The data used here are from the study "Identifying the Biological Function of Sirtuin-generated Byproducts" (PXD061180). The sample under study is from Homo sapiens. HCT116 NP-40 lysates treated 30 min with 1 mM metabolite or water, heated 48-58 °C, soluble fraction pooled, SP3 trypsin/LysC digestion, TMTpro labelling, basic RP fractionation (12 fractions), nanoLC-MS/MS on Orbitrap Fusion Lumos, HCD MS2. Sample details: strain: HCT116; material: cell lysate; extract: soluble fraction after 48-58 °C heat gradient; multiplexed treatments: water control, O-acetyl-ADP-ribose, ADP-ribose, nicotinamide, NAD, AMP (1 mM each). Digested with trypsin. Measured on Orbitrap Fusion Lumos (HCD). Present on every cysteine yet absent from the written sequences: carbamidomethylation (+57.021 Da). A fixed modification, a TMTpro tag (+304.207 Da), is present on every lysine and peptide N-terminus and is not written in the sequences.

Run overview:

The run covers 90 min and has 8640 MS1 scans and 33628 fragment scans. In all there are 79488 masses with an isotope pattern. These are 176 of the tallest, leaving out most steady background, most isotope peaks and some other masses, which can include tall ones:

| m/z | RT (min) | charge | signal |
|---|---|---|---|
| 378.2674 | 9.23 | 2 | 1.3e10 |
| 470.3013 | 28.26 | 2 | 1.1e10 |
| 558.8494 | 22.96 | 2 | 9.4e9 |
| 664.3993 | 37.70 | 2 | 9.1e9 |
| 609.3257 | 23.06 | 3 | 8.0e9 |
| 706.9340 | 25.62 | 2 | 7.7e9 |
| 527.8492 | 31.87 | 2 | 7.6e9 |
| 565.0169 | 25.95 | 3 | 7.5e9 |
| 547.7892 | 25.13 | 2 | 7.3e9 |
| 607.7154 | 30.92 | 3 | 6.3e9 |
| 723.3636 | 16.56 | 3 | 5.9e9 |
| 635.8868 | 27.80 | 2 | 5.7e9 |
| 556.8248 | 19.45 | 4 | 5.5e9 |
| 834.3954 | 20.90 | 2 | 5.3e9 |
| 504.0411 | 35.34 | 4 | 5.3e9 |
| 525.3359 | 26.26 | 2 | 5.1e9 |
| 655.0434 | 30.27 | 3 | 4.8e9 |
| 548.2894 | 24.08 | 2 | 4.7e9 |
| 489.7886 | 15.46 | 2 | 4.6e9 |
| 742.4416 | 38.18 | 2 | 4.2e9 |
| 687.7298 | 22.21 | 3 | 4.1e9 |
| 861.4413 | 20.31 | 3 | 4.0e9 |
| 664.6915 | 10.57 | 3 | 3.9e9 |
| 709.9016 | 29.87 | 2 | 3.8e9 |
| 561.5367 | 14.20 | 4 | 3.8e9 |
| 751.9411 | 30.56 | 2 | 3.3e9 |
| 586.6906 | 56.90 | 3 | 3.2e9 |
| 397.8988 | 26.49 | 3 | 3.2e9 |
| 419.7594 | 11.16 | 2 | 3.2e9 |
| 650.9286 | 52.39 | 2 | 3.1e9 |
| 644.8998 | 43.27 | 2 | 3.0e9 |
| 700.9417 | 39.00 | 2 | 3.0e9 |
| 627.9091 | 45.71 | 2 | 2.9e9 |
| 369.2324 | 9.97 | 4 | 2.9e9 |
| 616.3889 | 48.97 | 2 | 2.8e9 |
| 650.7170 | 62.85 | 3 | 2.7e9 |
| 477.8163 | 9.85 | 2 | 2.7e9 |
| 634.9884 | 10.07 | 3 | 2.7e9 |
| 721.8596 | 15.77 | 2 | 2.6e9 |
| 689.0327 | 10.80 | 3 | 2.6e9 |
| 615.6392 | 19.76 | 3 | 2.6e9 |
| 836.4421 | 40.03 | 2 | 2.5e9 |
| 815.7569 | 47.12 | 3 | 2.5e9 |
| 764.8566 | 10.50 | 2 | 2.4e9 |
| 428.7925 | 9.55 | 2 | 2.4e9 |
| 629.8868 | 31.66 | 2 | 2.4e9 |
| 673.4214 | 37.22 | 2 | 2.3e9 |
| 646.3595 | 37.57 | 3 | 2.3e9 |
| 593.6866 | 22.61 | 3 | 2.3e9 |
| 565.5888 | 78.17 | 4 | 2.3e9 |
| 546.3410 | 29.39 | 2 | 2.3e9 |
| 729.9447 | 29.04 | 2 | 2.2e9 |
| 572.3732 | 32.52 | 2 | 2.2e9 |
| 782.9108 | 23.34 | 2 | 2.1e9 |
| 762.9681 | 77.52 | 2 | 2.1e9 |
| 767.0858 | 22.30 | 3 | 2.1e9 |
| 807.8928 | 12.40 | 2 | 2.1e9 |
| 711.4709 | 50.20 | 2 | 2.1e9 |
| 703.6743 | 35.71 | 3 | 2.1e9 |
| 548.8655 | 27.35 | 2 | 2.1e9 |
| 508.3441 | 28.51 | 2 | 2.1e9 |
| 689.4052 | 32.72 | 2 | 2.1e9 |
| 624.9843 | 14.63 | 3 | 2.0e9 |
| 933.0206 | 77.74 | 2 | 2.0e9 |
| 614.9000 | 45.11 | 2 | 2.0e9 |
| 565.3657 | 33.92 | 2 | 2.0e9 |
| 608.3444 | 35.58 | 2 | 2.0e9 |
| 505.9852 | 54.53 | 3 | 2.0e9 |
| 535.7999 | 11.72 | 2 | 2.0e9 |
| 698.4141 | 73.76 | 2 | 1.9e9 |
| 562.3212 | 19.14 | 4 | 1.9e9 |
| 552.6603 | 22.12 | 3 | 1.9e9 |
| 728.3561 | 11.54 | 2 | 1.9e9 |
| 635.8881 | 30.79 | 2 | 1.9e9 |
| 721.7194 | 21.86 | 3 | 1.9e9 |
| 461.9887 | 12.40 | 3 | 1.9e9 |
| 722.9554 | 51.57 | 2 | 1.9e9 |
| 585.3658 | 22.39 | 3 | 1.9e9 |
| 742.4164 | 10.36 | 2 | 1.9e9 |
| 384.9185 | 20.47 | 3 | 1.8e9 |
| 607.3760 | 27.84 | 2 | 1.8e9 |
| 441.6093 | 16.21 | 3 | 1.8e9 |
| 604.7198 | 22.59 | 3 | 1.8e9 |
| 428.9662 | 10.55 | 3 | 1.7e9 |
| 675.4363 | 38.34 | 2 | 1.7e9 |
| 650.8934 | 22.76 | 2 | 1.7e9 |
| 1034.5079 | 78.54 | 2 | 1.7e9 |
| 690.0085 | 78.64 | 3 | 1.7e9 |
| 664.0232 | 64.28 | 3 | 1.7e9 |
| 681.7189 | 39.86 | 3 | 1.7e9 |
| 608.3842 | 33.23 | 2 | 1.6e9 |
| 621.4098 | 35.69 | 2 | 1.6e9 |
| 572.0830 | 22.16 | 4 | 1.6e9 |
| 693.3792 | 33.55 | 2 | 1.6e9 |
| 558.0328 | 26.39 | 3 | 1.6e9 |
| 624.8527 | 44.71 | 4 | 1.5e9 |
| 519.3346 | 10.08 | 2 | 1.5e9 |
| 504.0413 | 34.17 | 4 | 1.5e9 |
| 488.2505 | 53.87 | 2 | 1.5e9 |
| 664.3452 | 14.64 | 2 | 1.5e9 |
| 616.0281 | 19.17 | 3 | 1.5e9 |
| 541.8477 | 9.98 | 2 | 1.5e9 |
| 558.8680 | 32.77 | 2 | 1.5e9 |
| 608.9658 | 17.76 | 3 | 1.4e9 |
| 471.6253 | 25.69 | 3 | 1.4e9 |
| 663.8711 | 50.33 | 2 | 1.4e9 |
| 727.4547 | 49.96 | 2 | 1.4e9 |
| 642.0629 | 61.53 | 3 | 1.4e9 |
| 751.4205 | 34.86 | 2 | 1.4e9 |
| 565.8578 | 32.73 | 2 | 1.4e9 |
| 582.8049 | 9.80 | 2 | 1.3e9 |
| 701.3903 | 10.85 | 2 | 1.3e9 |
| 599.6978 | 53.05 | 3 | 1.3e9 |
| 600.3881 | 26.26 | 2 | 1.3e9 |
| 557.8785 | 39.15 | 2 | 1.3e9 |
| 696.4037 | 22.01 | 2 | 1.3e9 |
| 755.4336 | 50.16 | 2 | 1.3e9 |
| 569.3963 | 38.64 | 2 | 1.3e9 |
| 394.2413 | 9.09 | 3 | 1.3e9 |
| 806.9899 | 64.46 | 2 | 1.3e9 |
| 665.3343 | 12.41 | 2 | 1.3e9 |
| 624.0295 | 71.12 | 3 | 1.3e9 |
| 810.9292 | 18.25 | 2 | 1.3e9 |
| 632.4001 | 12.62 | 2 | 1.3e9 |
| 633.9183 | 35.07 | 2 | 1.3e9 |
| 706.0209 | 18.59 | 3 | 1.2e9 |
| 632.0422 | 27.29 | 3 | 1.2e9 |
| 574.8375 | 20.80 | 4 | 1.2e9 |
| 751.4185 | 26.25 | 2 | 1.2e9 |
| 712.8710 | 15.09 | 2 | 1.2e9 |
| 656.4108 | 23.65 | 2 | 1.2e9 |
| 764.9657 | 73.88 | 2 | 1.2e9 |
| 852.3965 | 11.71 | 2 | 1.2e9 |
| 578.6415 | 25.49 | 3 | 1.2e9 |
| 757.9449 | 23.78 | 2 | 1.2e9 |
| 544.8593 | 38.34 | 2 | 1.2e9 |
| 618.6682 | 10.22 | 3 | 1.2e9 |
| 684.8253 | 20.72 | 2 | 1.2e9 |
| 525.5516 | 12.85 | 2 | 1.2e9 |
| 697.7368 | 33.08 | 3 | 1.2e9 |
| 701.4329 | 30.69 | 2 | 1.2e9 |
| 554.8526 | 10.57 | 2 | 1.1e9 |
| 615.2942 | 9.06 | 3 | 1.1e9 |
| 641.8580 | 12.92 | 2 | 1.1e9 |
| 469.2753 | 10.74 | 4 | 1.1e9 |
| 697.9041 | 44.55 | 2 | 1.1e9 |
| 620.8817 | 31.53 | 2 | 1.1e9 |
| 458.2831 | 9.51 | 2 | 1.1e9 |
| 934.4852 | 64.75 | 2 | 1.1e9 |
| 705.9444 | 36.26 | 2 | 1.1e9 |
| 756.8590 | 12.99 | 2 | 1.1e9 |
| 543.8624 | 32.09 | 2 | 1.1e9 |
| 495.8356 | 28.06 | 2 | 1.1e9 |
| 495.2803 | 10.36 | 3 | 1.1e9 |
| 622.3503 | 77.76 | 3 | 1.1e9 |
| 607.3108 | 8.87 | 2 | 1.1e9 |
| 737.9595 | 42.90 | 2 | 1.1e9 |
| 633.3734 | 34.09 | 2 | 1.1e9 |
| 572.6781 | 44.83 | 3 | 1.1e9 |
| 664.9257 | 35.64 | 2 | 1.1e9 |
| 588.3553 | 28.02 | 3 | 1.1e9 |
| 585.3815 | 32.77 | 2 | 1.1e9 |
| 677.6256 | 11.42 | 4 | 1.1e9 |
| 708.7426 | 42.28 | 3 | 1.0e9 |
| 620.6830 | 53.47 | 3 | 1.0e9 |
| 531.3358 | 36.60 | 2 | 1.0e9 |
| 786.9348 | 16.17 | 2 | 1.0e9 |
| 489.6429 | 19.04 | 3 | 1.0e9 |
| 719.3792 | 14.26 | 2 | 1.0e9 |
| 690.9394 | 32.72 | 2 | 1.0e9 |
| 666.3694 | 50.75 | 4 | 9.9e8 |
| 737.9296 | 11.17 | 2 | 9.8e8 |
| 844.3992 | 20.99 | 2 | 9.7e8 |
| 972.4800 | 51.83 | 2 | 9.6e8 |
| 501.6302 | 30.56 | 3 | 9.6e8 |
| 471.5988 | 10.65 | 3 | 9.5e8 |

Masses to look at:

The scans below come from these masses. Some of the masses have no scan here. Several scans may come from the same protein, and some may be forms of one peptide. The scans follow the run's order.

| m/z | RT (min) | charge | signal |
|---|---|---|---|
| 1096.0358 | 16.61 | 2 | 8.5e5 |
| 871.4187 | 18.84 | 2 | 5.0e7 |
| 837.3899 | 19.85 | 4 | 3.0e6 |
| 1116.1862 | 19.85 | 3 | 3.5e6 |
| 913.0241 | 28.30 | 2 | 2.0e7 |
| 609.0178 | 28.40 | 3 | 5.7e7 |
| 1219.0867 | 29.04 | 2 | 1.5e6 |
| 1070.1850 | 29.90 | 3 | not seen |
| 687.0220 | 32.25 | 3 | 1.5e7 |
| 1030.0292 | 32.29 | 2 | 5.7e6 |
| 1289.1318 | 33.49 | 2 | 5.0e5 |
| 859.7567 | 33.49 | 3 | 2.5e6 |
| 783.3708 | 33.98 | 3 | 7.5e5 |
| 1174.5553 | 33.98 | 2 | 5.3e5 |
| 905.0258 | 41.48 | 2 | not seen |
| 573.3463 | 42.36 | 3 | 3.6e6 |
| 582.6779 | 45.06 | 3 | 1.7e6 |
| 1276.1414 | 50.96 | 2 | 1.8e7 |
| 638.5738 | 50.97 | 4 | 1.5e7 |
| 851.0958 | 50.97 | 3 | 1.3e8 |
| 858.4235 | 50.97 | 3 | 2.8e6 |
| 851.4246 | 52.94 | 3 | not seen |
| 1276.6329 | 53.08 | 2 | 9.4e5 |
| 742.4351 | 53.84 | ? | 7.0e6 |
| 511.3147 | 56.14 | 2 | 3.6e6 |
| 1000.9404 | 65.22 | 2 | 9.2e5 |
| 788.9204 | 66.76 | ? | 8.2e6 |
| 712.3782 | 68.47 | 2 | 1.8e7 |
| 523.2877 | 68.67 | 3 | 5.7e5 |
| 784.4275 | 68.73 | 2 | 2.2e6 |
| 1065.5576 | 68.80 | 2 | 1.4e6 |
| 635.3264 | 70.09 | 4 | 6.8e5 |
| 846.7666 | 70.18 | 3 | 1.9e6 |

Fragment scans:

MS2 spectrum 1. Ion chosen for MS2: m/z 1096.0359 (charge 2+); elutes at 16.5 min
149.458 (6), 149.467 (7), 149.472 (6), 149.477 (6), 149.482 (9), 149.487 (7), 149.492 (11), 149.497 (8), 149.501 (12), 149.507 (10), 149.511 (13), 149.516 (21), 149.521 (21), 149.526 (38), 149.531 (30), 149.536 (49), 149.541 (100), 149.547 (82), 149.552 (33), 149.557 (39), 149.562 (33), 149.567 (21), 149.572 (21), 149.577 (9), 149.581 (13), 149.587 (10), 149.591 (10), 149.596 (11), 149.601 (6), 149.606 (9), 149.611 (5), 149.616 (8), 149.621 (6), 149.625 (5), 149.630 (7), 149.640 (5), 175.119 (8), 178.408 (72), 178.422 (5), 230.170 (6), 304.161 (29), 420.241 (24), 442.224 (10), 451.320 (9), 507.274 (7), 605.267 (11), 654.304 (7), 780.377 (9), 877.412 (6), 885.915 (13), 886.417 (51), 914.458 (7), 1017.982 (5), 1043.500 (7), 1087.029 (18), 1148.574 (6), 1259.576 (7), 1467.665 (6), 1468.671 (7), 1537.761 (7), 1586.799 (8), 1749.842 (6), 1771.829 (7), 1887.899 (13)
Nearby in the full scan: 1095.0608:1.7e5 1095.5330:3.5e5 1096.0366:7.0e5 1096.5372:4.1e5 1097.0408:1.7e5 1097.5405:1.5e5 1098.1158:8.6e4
Ions assigned: 420.241 (b1), 451.320 (y1), 507.274 (b2), 877.412 (y13-H2O²⁺), 886.417 (y13²⁺), 914.458 (y5), 1043.500 (y6), 1087.029 (parent-H2O²⁺), 1148.574 (b8), 1259.576 (y8), 1771.829 (y13)
Best candidate: DSPQSLTDESCSEK
Match confidence: good, 90%
From: Melanophilin (MLPH, Q9BV36)

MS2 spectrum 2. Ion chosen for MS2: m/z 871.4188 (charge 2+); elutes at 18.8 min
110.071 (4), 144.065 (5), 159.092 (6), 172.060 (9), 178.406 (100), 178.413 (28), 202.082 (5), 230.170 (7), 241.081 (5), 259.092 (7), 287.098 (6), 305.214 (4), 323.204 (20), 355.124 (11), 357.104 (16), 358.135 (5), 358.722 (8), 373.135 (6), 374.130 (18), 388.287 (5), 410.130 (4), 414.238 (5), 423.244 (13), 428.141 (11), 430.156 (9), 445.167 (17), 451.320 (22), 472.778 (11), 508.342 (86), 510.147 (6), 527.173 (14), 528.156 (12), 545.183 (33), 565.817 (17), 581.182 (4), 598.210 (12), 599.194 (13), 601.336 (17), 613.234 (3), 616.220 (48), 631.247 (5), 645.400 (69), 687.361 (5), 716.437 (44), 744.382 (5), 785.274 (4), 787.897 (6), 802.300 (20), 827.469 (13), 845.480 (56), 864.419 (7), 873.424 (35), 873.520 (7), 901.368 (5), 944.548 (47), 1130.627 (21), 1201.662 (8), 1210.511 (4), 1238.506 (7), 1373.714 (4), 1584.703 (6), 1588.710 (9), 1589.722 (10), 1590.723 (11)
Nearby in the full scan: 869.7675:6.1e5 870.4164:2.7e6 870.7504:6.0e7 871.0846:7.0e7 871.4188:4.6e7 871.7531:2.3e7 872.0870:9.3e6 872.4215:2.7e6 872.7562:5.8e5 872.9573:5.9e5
Ions assigned: no ion series assigned
Best candidate: no peptide assigned

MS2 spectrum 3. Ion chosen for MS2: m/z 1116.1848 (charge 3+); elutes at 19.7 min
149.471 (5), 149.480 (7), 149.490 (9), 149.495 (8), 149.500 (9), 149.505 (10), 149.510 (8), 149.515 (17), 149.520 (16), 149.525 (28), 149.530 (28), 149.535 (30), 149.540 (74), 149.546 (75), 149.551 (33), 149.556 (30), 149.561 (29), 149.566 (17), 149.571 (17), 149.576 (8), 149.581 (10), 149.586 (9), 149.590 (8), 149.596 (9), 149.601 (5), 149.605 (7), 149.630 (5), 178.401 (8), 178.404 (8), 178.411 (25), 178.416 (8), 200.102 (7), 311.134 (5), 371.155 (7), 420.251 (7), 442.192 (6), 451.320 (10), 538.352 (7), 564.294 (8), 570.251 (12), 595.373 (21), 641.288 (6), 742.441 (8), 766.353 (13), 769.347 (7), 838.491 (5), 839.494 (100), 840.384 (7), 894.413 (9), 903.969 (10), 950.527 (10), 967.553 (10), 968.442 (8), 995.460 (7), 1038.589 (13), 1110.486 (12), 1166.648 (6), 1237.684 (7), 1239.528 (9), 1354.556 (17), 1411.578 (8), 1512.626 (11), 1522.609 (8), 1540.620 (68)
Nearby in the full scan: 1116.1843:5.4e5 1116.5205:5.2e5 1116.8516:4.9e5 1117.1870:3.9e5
Ions assigned: 371.155 (int. EPGS), 420.251 (y5²⁺), 442.192 (int. PGSEA), 451.320 (y1), 538.352 (y2), 564.294 (b3), 570.251 (int. PGSEAQ), 595.373 (y3), 742.441 (y4), 766.353 (b5), 839.494 (y5), 894.413 (b6), 903.969 (y15²⁺), 950.527 (y6-NH3), 967.553 (y6), 995.460 (b7), 1038.589 (y7), 1110.486 (b8), 1166.648 (y8), 1237.684 (y9), 1239.528 (b9), 1354.556 (b10), 1411.578 (b11), 1512.626 (a12), 1522.609 (b12-H2O), 1540.620 (b12)
Best candidate: SGDSDQTDEDGEPGSEAQAQAQPFGSK
Match confidence: firm, 99%
From: Melanophilin (MLPH, Q9BV36)

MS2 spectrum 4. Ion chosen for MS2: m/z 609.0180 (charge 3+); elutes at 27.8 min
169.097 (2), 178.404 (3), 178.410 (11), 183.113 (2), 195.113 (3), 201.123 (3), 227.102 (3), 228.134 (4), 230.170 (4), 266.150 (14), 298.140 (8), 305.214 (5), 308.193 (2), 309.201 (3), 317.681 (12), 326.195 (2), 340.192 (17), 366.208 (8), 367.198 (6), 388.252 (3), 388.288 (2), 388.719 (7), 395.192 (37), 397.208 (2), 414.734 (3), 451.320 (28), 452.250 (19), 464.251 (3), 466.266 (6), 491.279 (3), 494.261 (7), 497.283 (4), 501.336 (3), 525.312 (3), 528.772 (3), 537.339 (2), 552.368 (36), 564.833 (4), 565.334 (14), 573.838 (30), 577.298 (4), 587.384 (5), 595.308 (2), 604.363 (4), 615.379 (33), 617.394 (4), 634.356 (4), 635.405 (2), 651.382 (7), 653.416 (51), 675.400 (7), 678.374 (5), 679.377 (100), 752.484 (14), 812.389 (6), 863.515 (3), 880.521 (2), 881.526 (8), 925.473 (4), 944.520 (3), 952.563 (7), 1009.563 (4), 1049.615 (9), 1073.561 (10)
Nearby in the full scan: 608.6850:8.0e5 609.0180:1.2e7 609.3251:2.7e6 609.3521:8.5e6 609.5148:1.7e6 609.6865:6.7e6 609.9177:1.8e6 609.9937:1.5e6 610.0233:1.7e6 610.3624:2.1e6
Ions assigned: 169.097 (int. PA), 183.113 (int. VT-H2O), 195.113 (int. PP), 201.123 (int. VT), 228.134 (int. LN), 266.150 (int. PPA), 298.140 (int. PAE), 305.214 (intact tag), 395.192 (int. PPAE), 397.208 (int. PAEV), 451.320 (y1), 452.250 (b1), 494.261 (int. PPAEV), 501.336 (b2-CH4SO), 525.312 (y7²⁺), 537.339 (a2), 552.368 (y2), 564.833 (y8-H2O²⁺), 565.334 (b2), 573.838 (y8²⁺), 595.308 (int. PPAEVT), 615.379 (b3-CH4SO), 635.405 (y3-H2O), 651.382 (a3), 653.416 (y3), 679.377 (b3), 752.484 (y4), 863.515 (y5-H2O), 880.521 (b6-CH4SO), 881.526 (y5), 944.520 (b6), 952.563 (y6), 1009.563 (b7-CH4SO), 1049.615 (y7), 1073.561 (b7)
Best candidate: M(ox)LNPPAEVTTK
Match confidence: firm, 99%
From: X-ray repair cross-complementing protein 5 (XRCC5, P13010)

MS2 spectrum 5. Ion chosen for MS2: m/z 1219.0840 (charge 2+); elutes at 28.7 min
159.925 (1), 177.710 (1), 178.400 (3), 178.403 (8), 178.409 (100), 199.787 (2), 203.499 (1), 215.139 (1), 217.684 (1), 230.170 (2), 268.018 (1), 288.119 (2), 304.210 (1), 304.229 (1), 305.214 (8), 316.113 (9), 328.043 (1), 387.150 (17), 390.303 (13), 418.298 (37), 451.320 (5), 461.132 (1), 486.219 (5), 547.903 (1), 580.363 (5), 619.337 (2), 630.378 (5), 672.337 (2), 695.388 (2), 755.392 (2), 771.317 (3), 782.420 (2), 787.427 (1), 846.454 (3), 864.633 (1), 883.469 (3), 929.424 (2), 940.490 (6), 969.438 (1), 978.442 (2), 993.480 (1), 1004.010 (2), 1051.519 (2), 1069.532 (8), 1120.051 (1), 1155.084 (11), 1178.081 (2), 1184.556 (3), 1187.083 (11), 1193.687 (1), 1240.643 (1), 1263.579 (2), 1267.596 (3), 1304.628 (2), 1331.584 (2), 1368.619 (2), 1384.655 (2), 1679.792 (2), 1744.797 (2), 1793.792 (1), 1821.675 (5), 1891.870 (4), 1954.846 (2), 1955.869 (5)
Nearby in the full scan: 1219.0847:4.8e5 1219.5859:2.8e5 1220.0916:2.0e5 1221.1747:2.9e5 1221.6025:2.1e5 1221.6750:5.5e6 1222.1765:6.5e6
Ions assigned: 288.119 (int. EGT), 305.214 (intact tag), 390.303 (a1), 418.298 (b1), 451.320 (y1), 580.363 (y2), 630.378 (b3), 695.388 (y3), 782.420 (y4), 846.454 (b5), 883.469 (y5), 940.490 (y6), 993.480 (b6), 1051.519 (y7-H2O), 1069.532 (y7), 1184.556 (y8), 1187.083 (parent-CH4SO²⁺), 1267.596 (y9-CH4SO), 1304.628 (b9-CH4SO), 1331.584 (y9), 1955.869 (y15-CH4SO)
Best candidate: IPDSEM(ox)LM(ox)DEGTSDEK
Match confidence: firm, 99%
From: Soluble lamin-associated protein of 75 kDa (FAM169A, Q9Y6X4)

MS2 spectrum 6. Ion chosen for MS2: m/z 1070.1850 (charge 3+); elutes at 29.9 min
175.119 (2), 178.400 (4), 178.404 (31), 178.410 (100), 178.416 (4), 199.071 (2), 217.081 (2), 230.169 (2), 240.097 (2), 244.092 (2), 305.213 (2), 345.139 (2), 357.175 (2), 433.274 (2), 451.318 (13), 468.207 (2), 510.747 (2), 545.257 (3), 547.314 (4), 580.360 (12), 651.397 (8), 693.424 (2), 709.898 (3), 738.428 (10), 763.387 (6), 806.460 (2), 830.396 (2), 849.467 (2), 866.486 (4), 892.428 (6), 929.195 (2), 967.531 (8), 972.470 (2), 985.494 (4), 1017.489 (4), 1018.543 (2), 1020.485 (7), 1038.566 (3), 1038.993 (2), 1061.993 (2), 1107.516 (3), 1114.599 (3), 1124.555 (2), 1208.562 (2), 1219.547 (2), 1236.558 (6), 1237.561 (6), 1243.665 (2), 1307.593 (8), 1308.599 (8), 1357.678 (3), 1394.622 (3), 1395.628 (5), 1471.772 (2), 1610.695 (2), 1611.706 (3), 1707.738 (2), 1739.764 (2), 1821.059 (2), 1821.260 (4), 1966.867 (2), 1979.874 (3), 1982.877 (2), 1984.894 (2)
Ions assigned: 305.213 (intact tag), 345.139 (int. QSE), 357.175 (int. QLD), 451.318 (y1), 547.314 (b2), 580.360 (y2), 651.397 (y3), 738.428 (y4), 763.387 (b4), 866.486 (y5), 892.428 (b5), 967.531 (y6), 1020.485 (b6), 1107.516 (b7), 1114.599 (y7), 1208.562 (a8), 1236.558 (b8), 1237.561 (b8+i), 1307.593 (b9), 1308.599 (b9+i), 1357.678 (y9), 1394.622 (b10), 1395.628 (y22²⁺), 1610.695 (b12), 1611.706 (b12+i), 1966.867 (b15)
Best candidate: NQSEEQSEASSEQLDQFTQSAEK
Match confidence: firm, 99%
From: Soluble lamin-associated protein of 75 kDa (FAM169A, Q9Y6X4)

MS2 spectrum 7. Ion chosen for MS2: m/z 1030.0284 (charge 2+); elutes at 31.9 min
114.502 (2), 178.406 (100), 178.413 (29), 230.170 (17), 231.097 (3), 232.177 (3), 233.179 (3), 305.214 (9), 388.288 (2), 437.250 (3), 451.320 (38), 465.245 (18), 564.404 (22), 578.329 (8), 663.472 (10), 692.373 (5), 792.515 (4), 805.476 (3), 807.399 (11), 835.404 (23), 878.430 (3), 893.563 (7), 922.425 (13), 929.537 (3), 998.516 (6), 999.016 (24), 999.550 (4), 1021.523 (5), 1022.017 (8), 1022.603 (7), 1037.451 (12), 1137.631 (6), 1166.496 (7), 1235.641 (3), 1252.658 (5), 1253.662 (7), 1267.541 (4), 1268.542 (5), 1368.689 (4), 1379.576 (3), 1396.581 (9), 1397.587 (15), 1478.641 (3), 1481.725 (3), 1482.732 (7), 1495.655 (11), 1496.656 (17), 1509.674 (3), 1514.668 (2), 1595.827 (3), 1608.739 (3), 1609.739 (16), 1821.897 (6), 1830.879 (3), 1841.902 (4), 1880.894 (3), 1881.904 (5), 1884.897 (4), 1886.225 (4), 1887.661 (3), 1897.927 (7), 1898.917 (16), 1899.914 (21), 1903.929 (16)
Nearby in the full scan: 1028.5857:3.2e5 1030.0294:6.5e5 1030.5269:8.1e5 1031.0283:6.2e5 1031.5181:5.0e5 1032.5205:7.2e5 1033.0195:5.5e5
Ions assigned: 305.214 (intact tag), 437.250 (a1), 451.320 (y1), 465.245 (b1), 564.404 (y2), 578.329 (b2), 663.472 (y3), 692.373 (b3), 792.515 (y4), 807.399 (b4), 893.563 (y5), 922.425 (b5), 1021.523 (parent-NH3²⁺), 1022.017 (parent-NH3²⁺+i), 1022.603 (y6), 1037.451 (b6), 1137.631 (y7), 1166.496 (b7), 1235.641 (y8-NH3), 1252.658 (y8), 1253.662 (y8+i), 1267.541 (b8), 1268.542 (b8+i), 1396.581 (b9), 1397.587 (b9+i), 1481.725 (y10), 1495.655 (b10), 1496.656 (b10+i), 1608.739 (b11)
Best candidate: CLNDDDETEVLK
Match confidence: firm, 99%
From: X-ray repair cross-complementing protein 5 (XRCC5, P13010)

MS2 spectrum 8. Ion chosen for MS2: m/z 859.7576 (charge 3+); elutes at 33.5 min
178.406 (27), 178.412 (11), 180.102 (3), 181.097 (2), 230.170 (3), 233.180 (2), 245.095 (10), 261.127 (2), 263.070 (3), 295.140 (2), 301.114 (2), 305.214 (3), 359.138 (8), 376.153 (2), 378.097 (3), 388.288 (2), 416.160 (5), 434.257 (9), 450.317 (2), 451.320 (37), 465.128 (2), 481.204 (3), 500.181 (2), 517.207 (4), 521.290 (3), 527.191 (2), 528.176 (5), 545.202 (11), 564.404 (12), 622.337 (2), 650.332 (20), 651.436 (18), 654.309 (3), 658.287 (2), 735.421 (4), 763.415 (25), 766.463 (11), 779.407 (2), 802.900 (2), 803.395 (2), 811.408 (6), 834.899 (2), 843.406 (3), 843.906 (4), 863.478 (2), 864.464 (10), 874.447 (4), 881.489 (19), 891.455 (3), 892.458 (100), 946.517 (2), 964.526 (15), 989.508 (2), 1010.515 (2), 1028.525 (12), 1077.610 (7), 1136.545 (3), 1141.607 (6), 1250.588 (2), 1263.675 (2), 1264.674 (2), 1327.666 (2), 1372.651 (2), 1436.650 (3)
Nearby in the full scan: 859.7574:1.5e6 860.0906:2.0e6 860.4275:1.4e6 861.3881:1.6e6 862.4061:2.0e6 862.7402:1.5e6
Ions assigned: 245.095 (int. PM(ox)), 261.127 (int. IM(ox)), 263.070 (int. M(ox)D), 301.114 (int. NGE), 305.214 (intact tag), 359.138 (int. PM(ox)N), 376.153 (int. IM(ox)D), 378.097 (int. M(ox)DD), 416.160 (int. PM(ox)NG), 434.257 (b1), 451.320 (y1), 465.128 (int. M(ox)DDS), 521.290 (b2), 545.202 (int. PM(ox)NGE), 564.404 (y2), 622.337 (a3), 650.332 (b3), 651.436 (y3), 658.287 (int. PM(ox)NGEI), 735.421 (a4), 763.415 (b4), 766.463 (y4), 811.408 (y12-CH4SO²⁺), 834.899 (y12-NH3²⁺), 843.406 (y12²⁺), 843.906 (y12²⁺+i), 863.478 (y5-H2O), 864.464 (y5-NH3), 874.447 (b5-H2O), 881.489 (y5), 892.458 (b5), 964.526 (y6-CH4SO), 989.508 (b6), 1010.515 (y6-H2O), 1028.525 (y6), 1077.610 (y7-CH4SO), 1136.545 (b7), 1141.607 (y7), 1250.588 (b8), 1263.675 (y9-CH4SO), 1264.674 (y9-CH4SO+i), 1327.666 (y9), 1372.651 (b10-CH4SO), 1436.650 (b10)
Best candidate: ESELEPM(ox)NGEIM(ox)DDSLK
Match confidence: firm, 99%
From: Soluble lamin-associated protein of 75 kDa (FAM169A, Q9Y6X4)

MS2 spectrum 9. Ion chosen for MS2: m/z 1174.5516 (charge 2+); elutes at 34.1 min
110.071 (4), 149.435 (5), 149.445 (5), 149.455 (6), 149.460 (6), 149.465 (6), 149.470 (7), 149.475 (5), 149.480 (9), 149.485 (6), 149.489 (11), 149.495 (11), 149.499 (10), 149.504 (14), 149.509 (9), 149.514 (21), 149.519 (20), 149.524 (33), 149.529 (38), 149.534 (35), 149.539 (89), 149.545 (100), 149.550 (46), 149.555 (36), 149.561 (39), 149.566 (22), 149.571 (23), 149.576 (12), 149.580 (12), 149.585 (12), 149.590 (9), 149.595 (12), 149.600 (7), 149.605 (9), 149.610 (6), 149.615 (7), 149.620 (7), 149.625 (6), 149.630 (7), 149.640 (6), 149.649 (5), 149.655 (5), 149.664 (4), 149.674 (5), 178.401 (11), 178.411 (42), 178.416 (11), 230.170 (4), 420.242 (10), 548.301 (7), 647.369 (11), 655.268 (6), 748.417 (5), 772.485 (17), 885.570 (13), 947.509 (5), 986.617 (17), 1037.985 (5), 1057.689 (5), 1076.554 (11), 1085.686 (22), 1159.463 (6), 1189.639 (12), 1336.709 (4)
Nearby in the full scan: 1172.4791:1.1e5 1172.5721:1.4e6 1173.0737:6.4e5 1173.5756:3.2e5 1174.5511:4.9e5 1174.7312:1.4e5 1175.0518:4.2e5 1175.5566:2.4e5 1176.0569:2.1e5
Ions assigned: 110.071 (imm(H)), 420.242 (b1), 548.301 (b2), 647.369 (b3), 655.268 (y6), 748.417 (b4), 947.509 (b6), 1037.985 (b15²⁺), 1076.554 (b7), 1159.463 (y10), 1189.639 (b8), 1336.709 (b9)
Best candidate: DQVTAQEIFQDNHEDGPT
Match confidence: good, 90%
From: X-ray repair cross-complementing protein 5 (XRCC5, P13010)

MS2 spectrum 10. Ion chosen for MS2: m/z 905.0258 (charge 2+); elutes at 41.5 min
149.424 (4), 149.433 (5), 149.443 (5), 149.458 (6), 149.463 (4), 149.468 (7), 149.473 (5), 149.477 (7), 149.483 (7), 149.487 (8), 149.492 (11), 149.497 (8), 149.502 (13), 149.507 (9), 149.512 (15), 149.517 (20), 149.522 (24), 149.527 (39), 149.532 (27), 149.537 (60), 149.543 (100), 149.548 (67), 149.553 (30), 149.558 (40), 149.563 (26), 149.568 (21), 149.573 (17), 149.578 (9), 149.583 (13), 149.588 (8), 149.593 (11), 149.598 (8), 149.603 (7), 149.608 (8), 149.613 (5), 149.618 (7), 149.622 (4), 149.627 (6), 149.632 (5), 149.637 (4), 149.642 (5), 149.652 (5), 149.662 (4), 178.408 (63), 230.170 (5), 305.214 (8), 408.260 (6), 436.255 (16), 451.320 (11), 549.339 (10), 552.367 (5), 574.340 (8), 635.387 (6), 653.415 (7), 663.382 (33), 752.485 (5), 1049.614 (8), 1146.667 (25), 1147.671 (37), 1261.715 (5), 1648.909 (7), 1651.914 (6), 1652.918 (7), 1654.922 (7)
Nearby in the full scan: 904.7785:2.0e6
Relative to scan 4, the neutral mass is about 16.00 Da lighter. Shared peaks include that scan's y1, y2, y3, y4 and y7. Moved by the same mass: that scan's b1 to 436.255, b2 to 549.339, b3 to 663.382.
Ions assigned: 305.214 (intact tag), 408.260 (a1), 436.255 (b1), 451.320 (y1), 549.339 (b2), 552.367 (y2), 635.387 (a3), 653.415 (y3), 663.382 (b3), 752.485 (y4), 1049.614 (y7), 1146.667 (y8)
Best candidate: MLNPPAEVTTK
Match confidence: good, 90%
From: X-ray repair cross-complementing protein 5 (XRCC5, P13010)

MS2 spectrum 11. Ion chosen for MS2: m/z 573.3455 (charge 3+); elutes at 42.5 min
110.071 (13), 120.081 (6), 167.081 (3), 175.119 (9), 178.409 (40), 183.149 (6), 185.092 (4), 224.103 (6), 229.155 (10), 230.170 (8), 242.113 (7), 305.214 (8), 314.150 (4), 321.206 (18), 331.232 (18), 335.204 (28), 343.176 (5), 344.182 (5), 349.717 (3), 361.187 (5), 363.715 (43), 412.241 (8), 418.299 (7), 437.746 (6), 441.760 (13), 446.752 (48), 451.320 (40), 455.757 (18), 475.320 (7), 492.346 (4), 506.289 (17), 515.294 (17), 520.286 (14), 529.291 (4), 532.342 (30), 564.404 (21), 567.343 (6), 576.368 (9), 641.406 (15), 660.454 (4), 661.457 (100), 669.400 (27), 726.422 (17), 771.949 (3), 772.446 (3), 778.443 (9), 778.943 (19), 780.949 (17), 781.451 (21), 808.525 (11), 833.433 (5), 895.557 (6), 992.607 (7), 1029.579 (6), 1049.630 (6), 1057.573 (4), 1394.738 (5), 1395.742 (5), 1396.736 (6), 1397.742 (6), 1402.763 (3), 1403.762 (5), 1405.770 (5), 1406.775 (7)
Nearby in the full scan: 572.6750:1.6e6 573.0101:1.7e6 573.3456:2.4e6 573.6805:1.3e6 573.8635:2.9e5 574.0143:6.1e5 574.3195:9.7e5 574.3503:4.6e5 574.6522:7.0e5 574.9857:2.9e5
Ions assigned: 110.071 (imm(H)), 120.081 (imm(F)), 167.081 (int. PS-H2O), 185.092 (int. PS), 224.103 (int. GPS-H2O), 242.113 (int. GPS), 305.214 (intact tag), 331.232 (y3²⁺), 335.204 (b4²⁺), 363.715 (b5²⁺), 412.241 (b6²⁺), 418.299 (b1), 446.752 (b7-H2O²⁺), 451.320 (y1), 455.757 (b7²⁺), 475.320 (b2), 520.286 (b8-H2O²⁺), 529.291 (b8²⁺), 532.342 (b3), 564.404 (y2), 567.343 (parent-H2O³⁺), 641.406 (a4), 661.457 (y3), 669.400 (b4), 726.422 (b5), 808.525 (y4), 895.557 (y5), 992.607 (y6), 1029.579 (a8), 1049.630 (y7), 1057.573 (b8)
Best candidate: LGGHGPSFPLK
Match confidence: firm, 99%
From: X-ray repair cross-complementing protein 5 (XRCC5, P13010)

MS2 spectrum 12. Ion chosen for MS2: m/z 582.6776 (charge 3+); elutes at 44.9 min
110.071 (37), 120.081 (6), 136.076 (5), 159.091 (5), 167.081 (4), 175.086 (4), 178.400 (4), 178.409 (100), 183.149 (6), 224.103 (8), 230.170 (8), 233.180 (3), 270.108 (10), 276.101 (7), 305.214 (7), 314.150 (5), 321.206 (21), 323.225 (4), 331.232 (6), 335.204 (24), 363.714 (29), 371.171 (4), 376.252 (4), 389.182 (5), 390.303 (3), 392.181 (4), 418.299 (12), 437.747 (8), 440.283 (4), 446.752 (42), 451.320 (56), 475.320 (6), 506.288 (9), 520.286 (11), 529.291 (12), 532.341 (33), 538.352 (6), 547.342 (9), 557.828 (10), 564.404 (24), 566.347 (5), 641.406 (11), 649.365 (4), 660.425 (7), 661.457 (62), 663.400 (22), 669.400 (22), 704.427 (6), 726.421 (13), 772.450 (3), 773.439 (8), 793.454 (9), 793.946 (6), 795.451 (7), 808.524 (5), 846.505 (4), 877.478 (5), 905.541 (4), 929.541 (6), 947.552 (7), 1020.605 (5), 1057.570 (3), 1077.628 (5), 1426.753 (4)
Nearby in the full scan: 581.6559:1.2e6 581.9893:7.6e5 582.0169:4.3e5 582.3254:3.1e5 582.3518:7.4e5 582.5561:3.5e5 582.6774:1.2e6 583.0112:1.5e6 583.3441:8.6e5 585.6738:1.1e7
Relative to scan 11, the neutral mass is about 28.00 Da heavier. Recurring here: scan 11's b4²⁺, b5, b5²⁺, y1, y2, y3, y3²⁺ and y4. Shifted by that mass: scan 11's y6 to 1020.605, y7 to 1077.628.
Ions assigned: 110.071 (imm(H)), 120.081 (imm(F)), 270.108 (int. GPS(fo)), 305.214 (intact tag), 331.232 (y3²⁺), 335.204 (b4²⁺), 363.714 (b5²⁺), 390.303 (a1), 418.299 (b1), 451.320 (y1), 475.320 (b2), 532.341 (b3), 564.404 (y2), 641.406 (a4), 661.457 (y3), 669.400 (b4), 726.421 (b5), 808.524 (y4), 905.541 (y5-H2O), 1020.605 (y6), 1077.628 (y7)
Best candidate: LGGHGPS(fo)FPLK
Match confidence: good, 90%
From: X-ray repair cross-complementing protein 5 (XRCC5, P13010)

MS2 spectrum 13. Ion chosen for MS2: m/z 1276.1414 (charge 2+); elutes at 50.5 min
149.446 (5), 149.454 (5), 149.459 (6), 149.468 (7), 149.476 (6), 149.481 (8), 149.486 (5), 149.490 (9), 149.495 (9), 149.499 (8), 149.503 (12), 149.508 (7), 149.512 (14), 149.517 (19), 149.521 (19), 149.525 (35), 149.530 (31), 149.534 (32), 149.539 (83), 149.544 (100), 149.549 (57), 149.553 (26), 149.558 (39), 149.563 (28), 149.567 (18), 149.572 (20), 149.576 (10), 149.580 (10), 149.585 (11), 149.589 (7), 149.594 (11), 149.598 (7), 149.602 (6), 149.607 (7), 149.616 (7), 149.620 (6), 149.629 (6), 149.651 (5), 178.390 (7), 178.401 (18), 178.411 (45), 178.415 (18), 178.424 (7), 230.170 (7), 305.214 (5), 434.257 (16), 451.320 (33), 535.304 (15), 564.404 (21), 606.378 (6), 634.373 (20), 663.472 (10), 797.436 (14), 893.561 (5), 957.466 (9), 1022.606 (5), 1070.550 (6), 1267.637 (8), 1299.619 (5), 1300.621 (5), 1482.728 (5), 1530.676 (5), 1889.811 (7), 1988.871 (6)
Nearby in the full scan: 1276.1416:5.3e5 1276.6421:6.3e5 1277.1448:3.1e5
Against scan 7, the neutral mass is about 492.23 Da heavier. The peaks in common include that scan's y1, y2, y3, y5 and y6. Shifted by that mass: scan 7's b1 to 957.466 (b5 here), b2 to 1070.550 (b6 here), b4 to 1299.619 (b8 here).
Ions assigned: 305.214 (intact tag), 434.257 (b1), 451.320 (y1), 535.304 (b2), 564.404 (y2), 606.378 (a3), 634.373 (b3), 663.472 (y3), 797.436 (b4), 893.561 (y5), 957.466 (b5), 1022.606 (y6), 1070.550 (b6), 1267.637 (parent-NH3²⁺), 1299.619 (b8), 1300.621 (b8+i)
Best candidate: ETVYCLNDDDETEVLK
Match confidence: firm, 99%
From: X-ray repair cross-complementing protein 5 (XRCC5, P13010)

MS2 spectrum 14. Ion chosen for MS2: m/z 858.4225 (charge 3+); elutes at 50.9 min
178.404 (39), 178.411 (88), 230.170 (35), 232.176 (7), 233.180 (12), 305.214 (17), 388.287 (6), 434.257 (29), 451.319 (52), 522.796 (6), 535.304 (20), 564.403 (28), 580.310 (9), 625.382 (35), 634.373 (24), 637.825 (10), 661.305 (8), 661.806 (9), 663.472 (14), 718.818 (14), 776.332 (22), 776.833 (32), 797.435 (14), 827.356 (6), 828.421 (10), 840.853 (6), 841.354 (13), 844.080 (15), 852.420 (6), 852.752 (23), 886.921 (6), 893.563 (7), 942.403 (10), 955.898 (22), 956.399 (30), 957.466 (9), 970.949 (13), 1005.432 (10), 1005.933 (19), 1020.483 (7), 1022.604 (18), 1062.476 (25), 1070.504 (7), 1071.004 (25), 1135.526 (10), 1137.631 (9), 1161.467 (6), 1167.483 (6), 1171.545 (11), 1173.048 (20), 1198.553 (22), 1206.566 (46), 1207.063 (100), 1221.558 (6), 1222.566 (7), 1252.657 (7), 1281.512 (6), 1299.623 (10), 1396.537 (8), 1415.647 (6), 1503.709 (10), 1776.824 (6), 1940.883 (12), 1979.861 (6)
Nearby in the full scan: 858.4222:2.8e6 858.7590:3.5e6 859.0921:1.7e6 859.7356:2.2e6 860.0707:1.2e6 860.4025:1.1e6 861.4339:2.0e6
Against scan 13, this peptide measures about 21.98 Da heavier. Recurring here: that scan's b4, b5, b8, y1, y2, y3, y5 and y6.
Ions assigned: 305.214 (intact tag), 434.257 (b1), 451.319 (y1), 535.304 (b2), 564.403 (y2), 634.373 (b3), 637.825 (y8²⁺), 663.472 (y3), 797.435 (b4), 852.420 (parent-H2O³⁺), 852.752 (parent-NH3³⁺), 893.563 (y5), 957.466 (b5), 1022.604 (y6), 1070.504 (y15²⁺), 1137.631 (y7), 1299.623 (b8), 1503.709 (y10), 1776.824 (y12)
Best candidate: ETVYCLNDDDETEVLK with a sodium ion in place of a proton (+21.982 Da) (unlocalised)
Match confidence: good, 90%
From: X-ray repair cross-complementing protein 5 (XRCC5, P13010)

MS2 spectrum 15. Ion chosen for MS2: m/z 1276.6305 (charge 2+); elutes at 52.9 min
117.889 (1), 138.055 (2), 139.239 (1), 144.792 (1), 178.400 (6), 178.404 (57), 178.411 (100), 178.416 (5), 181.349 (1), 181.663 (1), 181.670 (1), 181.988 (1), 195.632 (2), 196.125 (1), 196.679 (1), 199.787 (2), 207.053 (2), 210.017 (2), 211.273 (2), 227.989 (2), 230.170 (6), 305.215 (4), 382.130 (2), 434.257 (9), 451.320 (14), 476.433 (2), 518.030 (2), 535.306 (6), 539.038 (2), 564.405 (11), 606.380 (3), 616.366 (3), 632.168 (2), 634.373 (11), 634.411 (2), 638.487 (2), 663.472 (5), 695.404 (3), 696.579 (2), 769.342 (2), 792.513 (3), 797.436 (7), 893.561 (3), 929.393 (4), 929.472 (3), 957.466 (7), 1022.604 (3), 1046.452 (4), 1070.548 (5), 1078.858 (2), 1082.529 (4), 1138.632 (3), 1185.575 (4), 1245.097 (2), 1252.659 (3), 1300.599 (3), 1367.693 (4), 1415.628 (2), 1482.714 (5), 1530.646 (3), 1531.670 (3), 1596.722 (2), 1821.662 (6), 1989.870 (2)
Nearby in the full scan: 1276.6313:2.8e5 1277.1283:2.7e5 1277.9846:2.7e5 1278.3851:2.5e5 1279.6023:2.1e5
Against scan 13, this peptide measures about 0.98 Da heavier. Shared peaks include scan 13's b4, b5, b6, y1, y2, y3, y5 and y6. Shifted by that mass: scan 13's b8 to 1300.599.
Ions assigned: 305.215 (intact tag), 434.257 (b1), 451.320 (y1), 535.306 (b2), 564.405 (y2), 606.380 (a3), 616.366 (b3-H2O), 634.373 (b3), 663.472 (y3), 792.513 (y4), 797.436 (b4), 893.561 (y5), 929.472 (a5), 957.466 (b5), 1022.604 (y6), 1070.548 (b6), 1185.575 (b7), 1252.659 (y8), 1300.599 (b8), 1367.693 (y9), 1415.628 (b9), 1482.714 (y10), 1530.646 (b10)
Best candidate: ETVYCLN(deam)DDDETEVLK
Match confidence: firm, 99%
From: X-ray repair cross-complementing protein 5 (XRCC5, P13010)

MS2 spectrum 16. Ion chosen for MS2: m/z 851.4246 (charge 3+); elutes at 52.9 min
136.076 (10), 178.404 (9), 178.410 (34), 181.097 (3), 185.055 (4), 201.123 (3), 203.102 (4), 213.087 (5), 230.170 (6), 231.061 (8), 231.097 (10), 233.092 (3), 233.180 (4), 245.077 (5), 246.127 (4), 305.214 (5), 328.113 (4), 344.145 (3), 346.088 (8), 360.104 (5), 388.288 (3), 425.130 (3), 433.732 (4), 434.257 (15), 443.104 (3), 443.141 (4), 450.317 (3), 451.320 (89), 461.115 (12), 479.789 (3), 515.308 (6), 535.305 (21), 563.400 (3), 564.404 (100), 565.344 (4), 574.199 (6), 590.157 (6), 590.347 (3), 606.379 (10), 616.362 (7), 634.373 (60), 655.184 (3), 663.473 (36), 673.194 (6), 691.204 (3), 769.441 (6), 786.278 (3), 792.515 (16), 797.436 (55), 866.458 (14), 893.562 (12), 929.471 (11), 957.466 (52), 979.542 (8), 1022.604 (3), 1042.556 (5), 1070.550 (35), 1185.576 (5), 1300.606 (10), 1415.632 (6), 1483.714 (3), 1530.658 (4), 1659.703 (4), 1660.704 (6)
The same neutral mass as scan 15, in a different charge state and at about the same time. Recurring here: scan 15's b9, b10, y1, y2, y3, y4, y5 and y6.
Ions assigned: 136.076 (imm(Y)), 201.123 (int. TV), 203.102 (int. ET-CO), 213.087 (int. ET-H2O), 231.061 (int. N(deam)D), 231.097 (int. ET), 245.077 (int. DE), 305.214 (intact tag), 344.145 (int. LN(deam)D), 346.088 (int. N(deam)DD), 360.104 (int. DDE), 434.257 (b1), 451.320 (y1), 461.115 (int. N(deam)DDD), 535.305 (b2), 564.404 (y2), 606.379 (a3), 616.362 (b3-H2O), 634.373 (b3), 663.473 (y3), 769.441 (a4), 792.515 (y4), 797.436 (b4), 893.562 (y5), 929.471 (a5), 957.466 (b5), 1022.604 (y6), 1042.556 (a6), 1070.550 (b6), 1185.576 (b7), 1300.606 (b8), 1415.632 (b9), 1530.658 (b10), 1659.703 (b11), 1660.704 (b11+i)
Best candidate: ETVYCLN(deam)DDDETEVLK
Match confidence: firm, 99%
From: X-ray repair cross-complementing protein 5 (XRCC5, P13010)

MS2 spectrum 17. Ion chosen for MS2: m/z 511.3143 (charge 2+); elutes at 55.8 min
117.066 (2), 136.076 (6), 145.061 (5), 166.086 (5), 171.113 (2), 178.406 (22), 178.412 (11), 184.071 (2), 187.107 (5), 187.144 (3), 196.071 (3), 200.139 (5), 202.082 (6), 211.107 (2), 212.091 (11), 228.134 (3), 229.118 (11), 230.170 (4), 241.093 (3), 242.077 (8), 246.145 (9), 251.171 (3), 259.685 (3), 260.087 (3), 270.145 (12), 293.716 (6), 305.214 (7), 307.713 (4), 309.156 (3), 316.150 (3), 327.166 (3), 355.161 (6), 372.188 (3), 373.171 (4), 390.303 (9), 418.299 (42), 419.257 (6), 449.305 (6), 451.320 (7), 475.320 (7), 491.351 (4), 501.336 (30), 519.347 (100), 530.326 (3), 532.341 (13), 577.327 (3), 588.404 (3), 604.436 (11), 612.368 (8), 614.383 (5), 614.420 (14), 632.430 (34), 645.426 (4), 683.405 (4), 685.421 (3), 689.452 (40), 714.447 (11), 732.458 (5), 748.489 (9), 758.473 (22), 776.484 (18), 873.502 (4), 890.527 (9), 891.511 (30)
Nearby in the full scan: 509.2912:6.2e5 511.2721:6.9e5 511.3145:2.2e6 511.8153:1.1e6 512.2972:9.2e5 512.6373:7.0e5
Ions assigned: 117.066 (int. GS-CO), 145.061 (int. GS), 171.113 (int. IG), 184.071 (int. SN-H2O), 202.082 (int. SN), 228.134 (y2-H2O), 229.118 (y2-NH3), 246.145 (y2), 305.214 (intact tag), 316.150 (y3-NH3), 372.188 (y4-H2O), 373.171 (y4-NH3), 390.303 (a1), 418.299 (b1), 491.351 (a2), 501.336 (b2-H2O), 519.347 (b2), 604.436 (a3), 614.420 (b3-H2O), 632.430 (b3), 689.452 (b4), 748.489 (a5), 758.473 (b5-H2O), 776.484 (b5), 873.502 (b6-NH3), 890.527 (b6)
Best candidate: LTIGSNL
Match confidence: firm, 98%
From: X-ray repair cross-complementing protein 5 (XRCC5, P13010) (or a close relative)

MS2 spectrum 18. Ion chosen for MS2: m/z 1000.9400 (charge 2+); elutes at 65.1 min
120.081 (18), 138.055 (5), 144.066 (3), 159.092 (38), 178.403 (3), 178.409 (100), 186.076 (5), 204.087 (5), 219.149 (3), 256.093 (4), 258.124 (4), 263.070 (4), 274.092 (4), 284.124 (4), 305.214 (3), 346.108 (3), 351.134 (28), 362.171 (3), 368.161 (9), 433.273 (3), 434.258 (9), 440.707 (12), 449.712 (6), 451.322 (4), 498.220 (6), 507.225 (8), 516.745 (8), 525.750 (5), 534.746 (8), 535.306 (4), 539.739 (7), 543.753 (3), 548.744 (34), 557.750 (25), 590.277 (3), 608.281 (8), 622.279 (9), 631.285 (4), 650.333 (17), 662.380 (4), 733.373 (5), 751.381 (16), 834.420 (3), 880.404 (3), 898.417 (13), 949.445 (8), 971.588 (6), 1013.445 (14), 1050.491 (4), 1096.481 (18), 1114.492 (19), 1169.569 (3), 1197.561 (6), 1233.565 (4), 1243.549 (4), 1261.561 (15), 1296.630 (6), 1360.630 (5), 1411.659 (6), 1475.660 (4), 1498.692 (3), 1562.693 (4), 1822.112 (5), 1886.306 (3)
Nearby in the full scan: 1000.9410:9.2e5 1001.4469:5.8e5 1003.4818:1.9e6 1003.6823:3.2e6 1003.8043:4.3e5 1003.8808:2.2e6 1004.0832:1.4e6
Ions assigned: no ion series assigned
Best candidate: not identified

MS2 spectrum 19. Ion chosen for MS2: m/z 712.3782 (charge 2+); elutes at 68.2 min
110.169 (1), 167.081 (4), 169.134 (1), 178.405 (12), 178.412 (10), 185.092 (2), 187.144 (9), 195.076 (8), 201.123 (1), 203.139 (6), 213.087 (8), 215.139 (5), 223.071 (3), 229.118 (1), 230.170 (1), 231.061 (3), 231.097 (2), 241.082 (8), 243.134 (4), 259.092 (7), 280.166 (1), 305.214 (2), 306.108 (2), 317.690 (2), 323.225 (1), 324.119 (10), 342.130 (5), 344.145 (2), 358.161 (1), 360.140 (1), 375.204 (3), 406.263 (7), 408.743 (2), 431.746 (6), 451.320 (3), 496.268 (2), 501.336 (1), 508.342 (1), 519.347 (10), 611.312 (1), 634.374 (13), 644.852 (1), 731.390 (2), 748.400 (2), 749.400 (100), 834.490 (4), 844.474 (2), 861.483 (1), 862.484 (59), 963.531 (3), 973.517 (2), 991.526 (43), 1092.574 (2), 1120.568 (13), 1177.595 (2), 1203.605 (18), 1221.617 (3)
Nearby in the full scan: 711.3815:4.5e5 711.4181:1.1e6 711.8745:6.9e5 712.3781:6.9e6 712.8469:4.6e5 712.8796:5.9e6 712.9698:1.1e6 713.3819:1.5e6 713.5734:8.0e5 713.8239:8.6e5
Ions assigned: 187.144 (int. TL-CO), 201.123 (int. ID-CO), 203.139 (y2), 213.087 (int. ET-H2O), 215.139 (int. TL), 229.118 (int. ID), 231.061 (int. DD), 231.097 (int. ET), 241.082 (int. EE-H2O), 243.134 (int. LE), 259.092 (int. EE), 305.214 (intact tag), 342.130 (int. EET-H2O), 344.145 (int. IDD), 358.161 (int. DLE), 360.140 (int. EET), 406.263 (b1), 501.336 (b2-H2O), 519.347 (b2), 634.374 (b3), 731.390 (b4-H2O), 749.400 (b4), 834.490 (a5), 844.474 (b5-H2O), 862.484 (b5), 963.531 (a6), 973.517 (b6-H2O), 991.526 (b6), 1092.574 (a7), 1120.568 (b7), 1203.605 (b8-H2O), 1221.617 (b8)
Best candidate: TIDDLEETLA
Match confidence: firm, 99%
From: Isoform 2 of Tropomyosin beta chain (TPM2, P07951-2) (or a close relative)

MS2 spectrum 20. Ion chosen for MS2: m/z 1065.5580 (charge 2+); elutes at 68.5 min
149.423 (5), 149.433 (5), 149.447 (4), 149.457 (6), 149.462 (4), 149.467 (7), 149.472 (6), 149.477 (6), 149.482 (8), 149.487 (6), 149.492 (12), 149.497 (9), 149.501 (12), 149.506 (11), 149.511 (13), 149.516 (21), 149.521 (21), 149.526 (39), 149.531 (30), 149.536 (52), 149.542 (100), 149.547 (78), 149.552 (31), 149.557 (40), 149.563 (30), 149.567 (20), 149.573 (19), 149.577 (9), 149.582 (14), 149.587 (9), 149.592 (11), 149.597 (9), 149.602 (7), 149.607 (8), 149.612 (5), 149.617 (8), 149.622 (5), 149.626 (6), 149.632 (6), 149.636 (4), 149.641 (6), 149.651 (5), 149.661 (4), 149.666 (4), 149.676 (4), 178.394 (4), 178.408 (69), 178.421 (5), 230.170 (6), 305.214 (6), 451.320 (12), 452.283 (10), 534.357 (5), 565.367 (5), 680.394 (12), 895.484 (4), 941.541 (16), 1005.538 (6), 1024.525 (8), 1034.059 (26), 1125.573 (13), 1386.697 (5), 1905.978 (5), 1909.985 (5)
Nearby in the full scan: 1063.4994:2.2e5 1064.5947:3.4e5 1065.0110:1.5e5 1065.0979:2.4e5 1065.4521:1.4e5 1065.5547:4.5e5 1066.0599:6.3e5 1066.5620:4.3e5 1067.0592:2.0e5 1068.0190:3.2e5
Ions assigned: 305.214 (intact tag), 451.320 (y1), 452.283 (b1), 534.357 (y2-CH4SO), 565.367 (b2), 680.394 (b3), 895.484 (b5), 941.541 (y5-CH4SO), 1005.538 (y5), 1024.525 (b6), 1125.573 (b7)
Best candidate: FLDTNETPYFM(ox)K
Match confidence: good, 85%
From: X-ray repair cross-complementing protein 5 (XRCC5, P13010)

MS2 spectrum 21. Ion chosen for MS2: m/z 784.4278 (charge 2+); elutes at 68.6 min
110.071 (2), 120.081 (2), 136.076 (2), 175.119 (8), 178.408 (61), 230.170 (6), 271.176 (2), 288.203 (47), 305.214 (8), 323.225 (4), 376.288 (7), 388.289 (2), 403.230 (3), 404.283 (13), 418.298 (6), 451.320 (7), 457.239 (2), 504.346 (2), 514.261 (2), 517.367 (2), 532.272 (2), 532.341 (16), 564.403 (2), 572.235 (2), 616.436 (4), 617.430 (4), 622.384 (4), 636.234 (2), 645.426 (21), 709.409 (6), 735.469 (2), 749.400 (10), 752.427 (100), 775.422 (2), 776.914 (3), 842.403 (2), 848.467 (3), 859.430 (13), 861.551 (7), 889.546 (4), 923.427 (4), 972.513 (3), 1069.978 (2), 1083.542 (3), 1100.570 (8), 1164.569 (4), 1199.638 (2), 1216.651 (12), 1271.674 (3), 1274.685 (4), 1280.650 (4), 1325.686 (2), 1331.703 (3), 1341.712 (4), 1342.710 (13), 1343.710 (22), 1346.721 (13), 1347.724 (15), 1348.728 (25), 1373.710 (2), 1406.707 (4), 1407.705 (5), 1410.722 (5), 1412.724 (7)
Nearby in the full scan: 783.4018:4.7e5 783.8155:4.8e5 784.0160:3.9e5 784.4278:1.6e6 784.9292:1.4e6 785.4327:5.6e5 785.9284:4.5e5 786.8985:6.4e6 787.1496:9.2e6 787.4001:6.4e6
Ions assigned: 120.081 (imm(F)), 175.119 (y1), 271.176 (y2-NH3), 288.203 (y2), 305.214 (intact tag), 376.288 (a1), 403.230 (y3), 404.283 (b1), 504.346 (a2), 514.261 (y4-H2O), 532.272 (y4), 532.341 (b2), 617.430 (a3), 636.234 (int. PFM(ox)ED), 645.426 (b3), 752.427 (parent-CH4SO²⁺), 775.422 (parent-H2O²⁺), 859.430 (y7-CH4SO), 861.551 (a5), 889.546 (b5), 923.427 (y7), 972.513 (y8-CH4SO), 1100.570 (y9-CH4SO), 1164.569 (y9), 1216.651 (b8-CH4SO), 1280.650 (b8)
Best candidate: VQLPFM(ox)EDLR
Match confidence: firm, 99%
From: X-ray repair cross-complementing protein 5 (XRCC5, P13010)

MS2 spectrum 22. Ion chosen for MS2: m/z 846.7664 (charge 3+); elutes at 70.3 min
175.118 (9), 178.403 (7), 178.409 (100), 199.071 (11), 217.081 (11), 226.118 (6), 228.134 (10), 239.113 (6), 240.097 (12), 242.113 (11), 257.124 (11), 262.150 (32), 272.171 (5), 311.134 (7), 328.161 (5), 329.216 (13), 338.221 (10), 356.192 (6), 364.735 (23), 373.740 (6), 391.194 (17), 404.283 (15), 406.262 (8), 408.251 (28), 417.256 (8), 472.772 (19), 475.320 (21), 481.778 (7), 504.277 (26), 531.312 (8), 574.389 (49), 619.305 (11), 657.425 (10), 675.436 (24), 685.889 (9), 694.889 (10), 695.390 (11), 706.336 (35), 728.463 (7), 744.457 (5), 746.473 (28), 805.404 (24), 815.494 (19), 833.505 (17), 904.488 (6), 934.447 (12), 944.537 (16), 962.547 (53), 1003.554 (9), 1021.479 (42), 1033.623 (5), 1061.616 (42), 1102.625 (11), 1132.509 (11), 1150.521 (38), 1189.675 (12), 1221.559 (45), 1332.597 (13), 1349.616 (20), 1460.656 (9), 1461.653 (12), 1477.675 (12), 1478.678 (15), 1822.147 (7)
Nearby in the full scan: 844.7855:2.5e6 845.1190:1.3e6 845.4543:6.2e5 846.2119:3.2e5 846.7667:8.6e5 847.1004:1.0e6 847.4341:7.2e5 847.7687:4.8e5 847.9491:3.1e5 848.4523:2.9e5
Ions assigned: 175.118 (y1), 199.071 (int. SE-H2O), 217.081 (int. SE), 228.134 (int. VQ), 257.124 (int. QQ), 262.150 (y2), 328.161 (int. QQA), 356.192 (int. VQQ), 391.194 (y3), 404.283 (b1), 475.320 (b2), 504.277 (y4), 574.389 (b3), 619.305 (y5), 657.425 (b4-H2O), 675.436 (b4), 706.336 (y6), 728.463 (b5-H2O), 746.473 (b5), 805.404 (y7), 815.494 (b6-H2O), 833.505 (b6), 934.447 (y8), 944.537 (b7-H2O), 962.547 (b7), 1021.479 (y9), 1033.623 (a8), 1061.616 (b8), 1132.509 (y10-H2O), 1150.521 (y10), 1189.675 (b9), 1221.559 (y11), 1332.597 (y12-NH3), 1349.616 (y12), 1460.656 (y13-NH3), 1461.653 (y13-NH3+i), 1477.675 (y13), 1478.678 (y13+i)
Best candidate: VAVTASEVQQAESEVSDIESR
Match confidence: firm, 99%
From: Melanophilin (MLPH, Q9BV36)

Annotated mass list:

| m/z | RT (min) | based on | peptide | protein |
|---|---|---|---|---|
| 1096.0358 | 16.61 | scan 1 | DSPQSLTDESCSEK | MLPH |
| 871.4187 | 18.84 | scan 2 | unassigned | - |
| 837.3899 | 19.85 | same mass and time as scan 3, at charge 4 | SGDSDQTDEDGEPGSEAQAQAQPFGSK | MLPH |
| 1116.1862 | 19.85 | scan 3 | SGDSDQTDEDGEPGSEAQAQAQPFGSK | MLPH |
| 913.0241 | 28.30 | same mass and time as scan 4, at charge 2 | M(ox)LNPPAEVTTK | XRCC5 |
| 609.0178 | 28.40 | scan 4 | M(ox)LNPPAEVTTK | XRCC5 |
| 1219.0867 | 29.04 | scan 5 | IPDSEM(ox)LM(ox)DEGTSDEK | FAM169A |
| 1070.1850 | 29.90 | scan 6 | NQSEEQSEASSEQLDQFTQSAEK | FAM169A |
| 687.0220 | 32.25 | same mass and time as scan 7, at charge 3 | CLNDDDETEVLK | XRCC5 |
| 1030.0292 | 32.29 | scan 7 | CLNDDDETEVLK | XRCC5 |
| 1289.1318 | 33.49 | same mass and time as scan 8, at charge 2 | ESELEPM(ox)NGEIM(ox)DDSLK | FAM169A |
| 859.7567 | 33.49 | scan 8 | ESELEPM(ox)NGEIM(ox)DDSLK | FAM169A |
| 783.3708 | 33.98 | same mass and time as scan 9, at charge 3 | DQVTAQEIFQDNHEDGPT | XRCC5 |
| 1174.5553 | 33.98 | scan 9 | DQVTAQEIFQDNHEDGPT | XRCC5 |
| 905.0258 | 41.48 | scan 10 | MLNPPAEVTTK | XRCC5 |
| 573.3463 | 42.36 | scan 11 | LGGHGPSFPLK | XRCC5 |
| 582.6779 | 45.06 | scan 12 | LGGHGPS(fo)FPLK | XRCC5 |
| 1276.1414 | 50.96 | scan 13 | ETVYCLNDDDETEVLK | XRCC5 |
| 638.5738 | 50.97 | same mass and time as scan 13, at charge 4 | ETVYCLNDDDETEVLK | XRCC5 |
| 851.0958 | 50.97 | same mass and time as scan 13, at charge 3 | ETVYCLNDDDETEVLK | XRCC5 |
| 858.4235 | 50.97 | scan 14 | ETVYCLNDDDETEVLK and a sodium ion in place of a proton (+21.982 Da), position not fixed by the fragments | XRCC5 |
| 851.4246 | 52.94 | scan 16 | ETVYCLN(deam)DDDETEVLK | XRCC5 |
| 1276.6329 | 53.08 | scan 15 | ETVYCLN(deam)DDDETEVLK | XRCC5 |
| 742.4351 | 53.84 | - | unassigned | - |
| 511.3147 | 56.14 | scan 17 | LTIGSNL | XRCC5 (or a close relative) |
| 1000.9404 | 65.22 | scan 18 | unassigned | - |
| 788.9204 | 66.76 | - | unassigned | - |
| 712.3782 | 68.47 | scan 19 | TIDDLEETLA | TPM2 (or a close relative) |
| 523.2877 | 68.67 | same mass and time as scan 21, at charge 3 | VQLPFM(ox)EDLR | XRCC5 |
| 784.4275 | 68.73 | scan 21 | VQLPFM(ox)EDLR | XRCC5 |
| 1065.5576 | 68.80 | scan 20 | FLDTNETPYFM(ox)K | XRCC5 |
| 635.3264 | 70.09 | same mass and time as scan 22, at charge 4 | VAVTASEVQQAESEVSDIESR | MLPH |
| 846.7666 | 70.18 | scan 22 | VAVTASEVQQAESEVSDIESR | MLPH |

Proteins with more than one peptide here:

- Scans 1, 3 and 22: 3 peptides of Melanophilin (MLPH, Q9BV36). These scans cover residues 159-185, 222-235 and 469-489 of its 600 residues.
- Scans 4, 7, 9, 10, 11, 12, 13, 14, 15, 16, 17, 20 and 21: 8 peptides of X-ray repair cross-complementing protein 5 (XRCC5, P13010). These scans cover residues 185-195, 251-257, 292-307, 422-431, 515-525, 546-563 and 623-634 of its 732 residues. 1 of the peptides could also come from a close relative.
- Scans 5, 6 and 8: 3 peptides of Soluble lamin-associated protein of 75 kDa (FAM169A, Q9Y6X4). These scans cover residues 421-437, 492-507 and 609-631 of its 670 residues.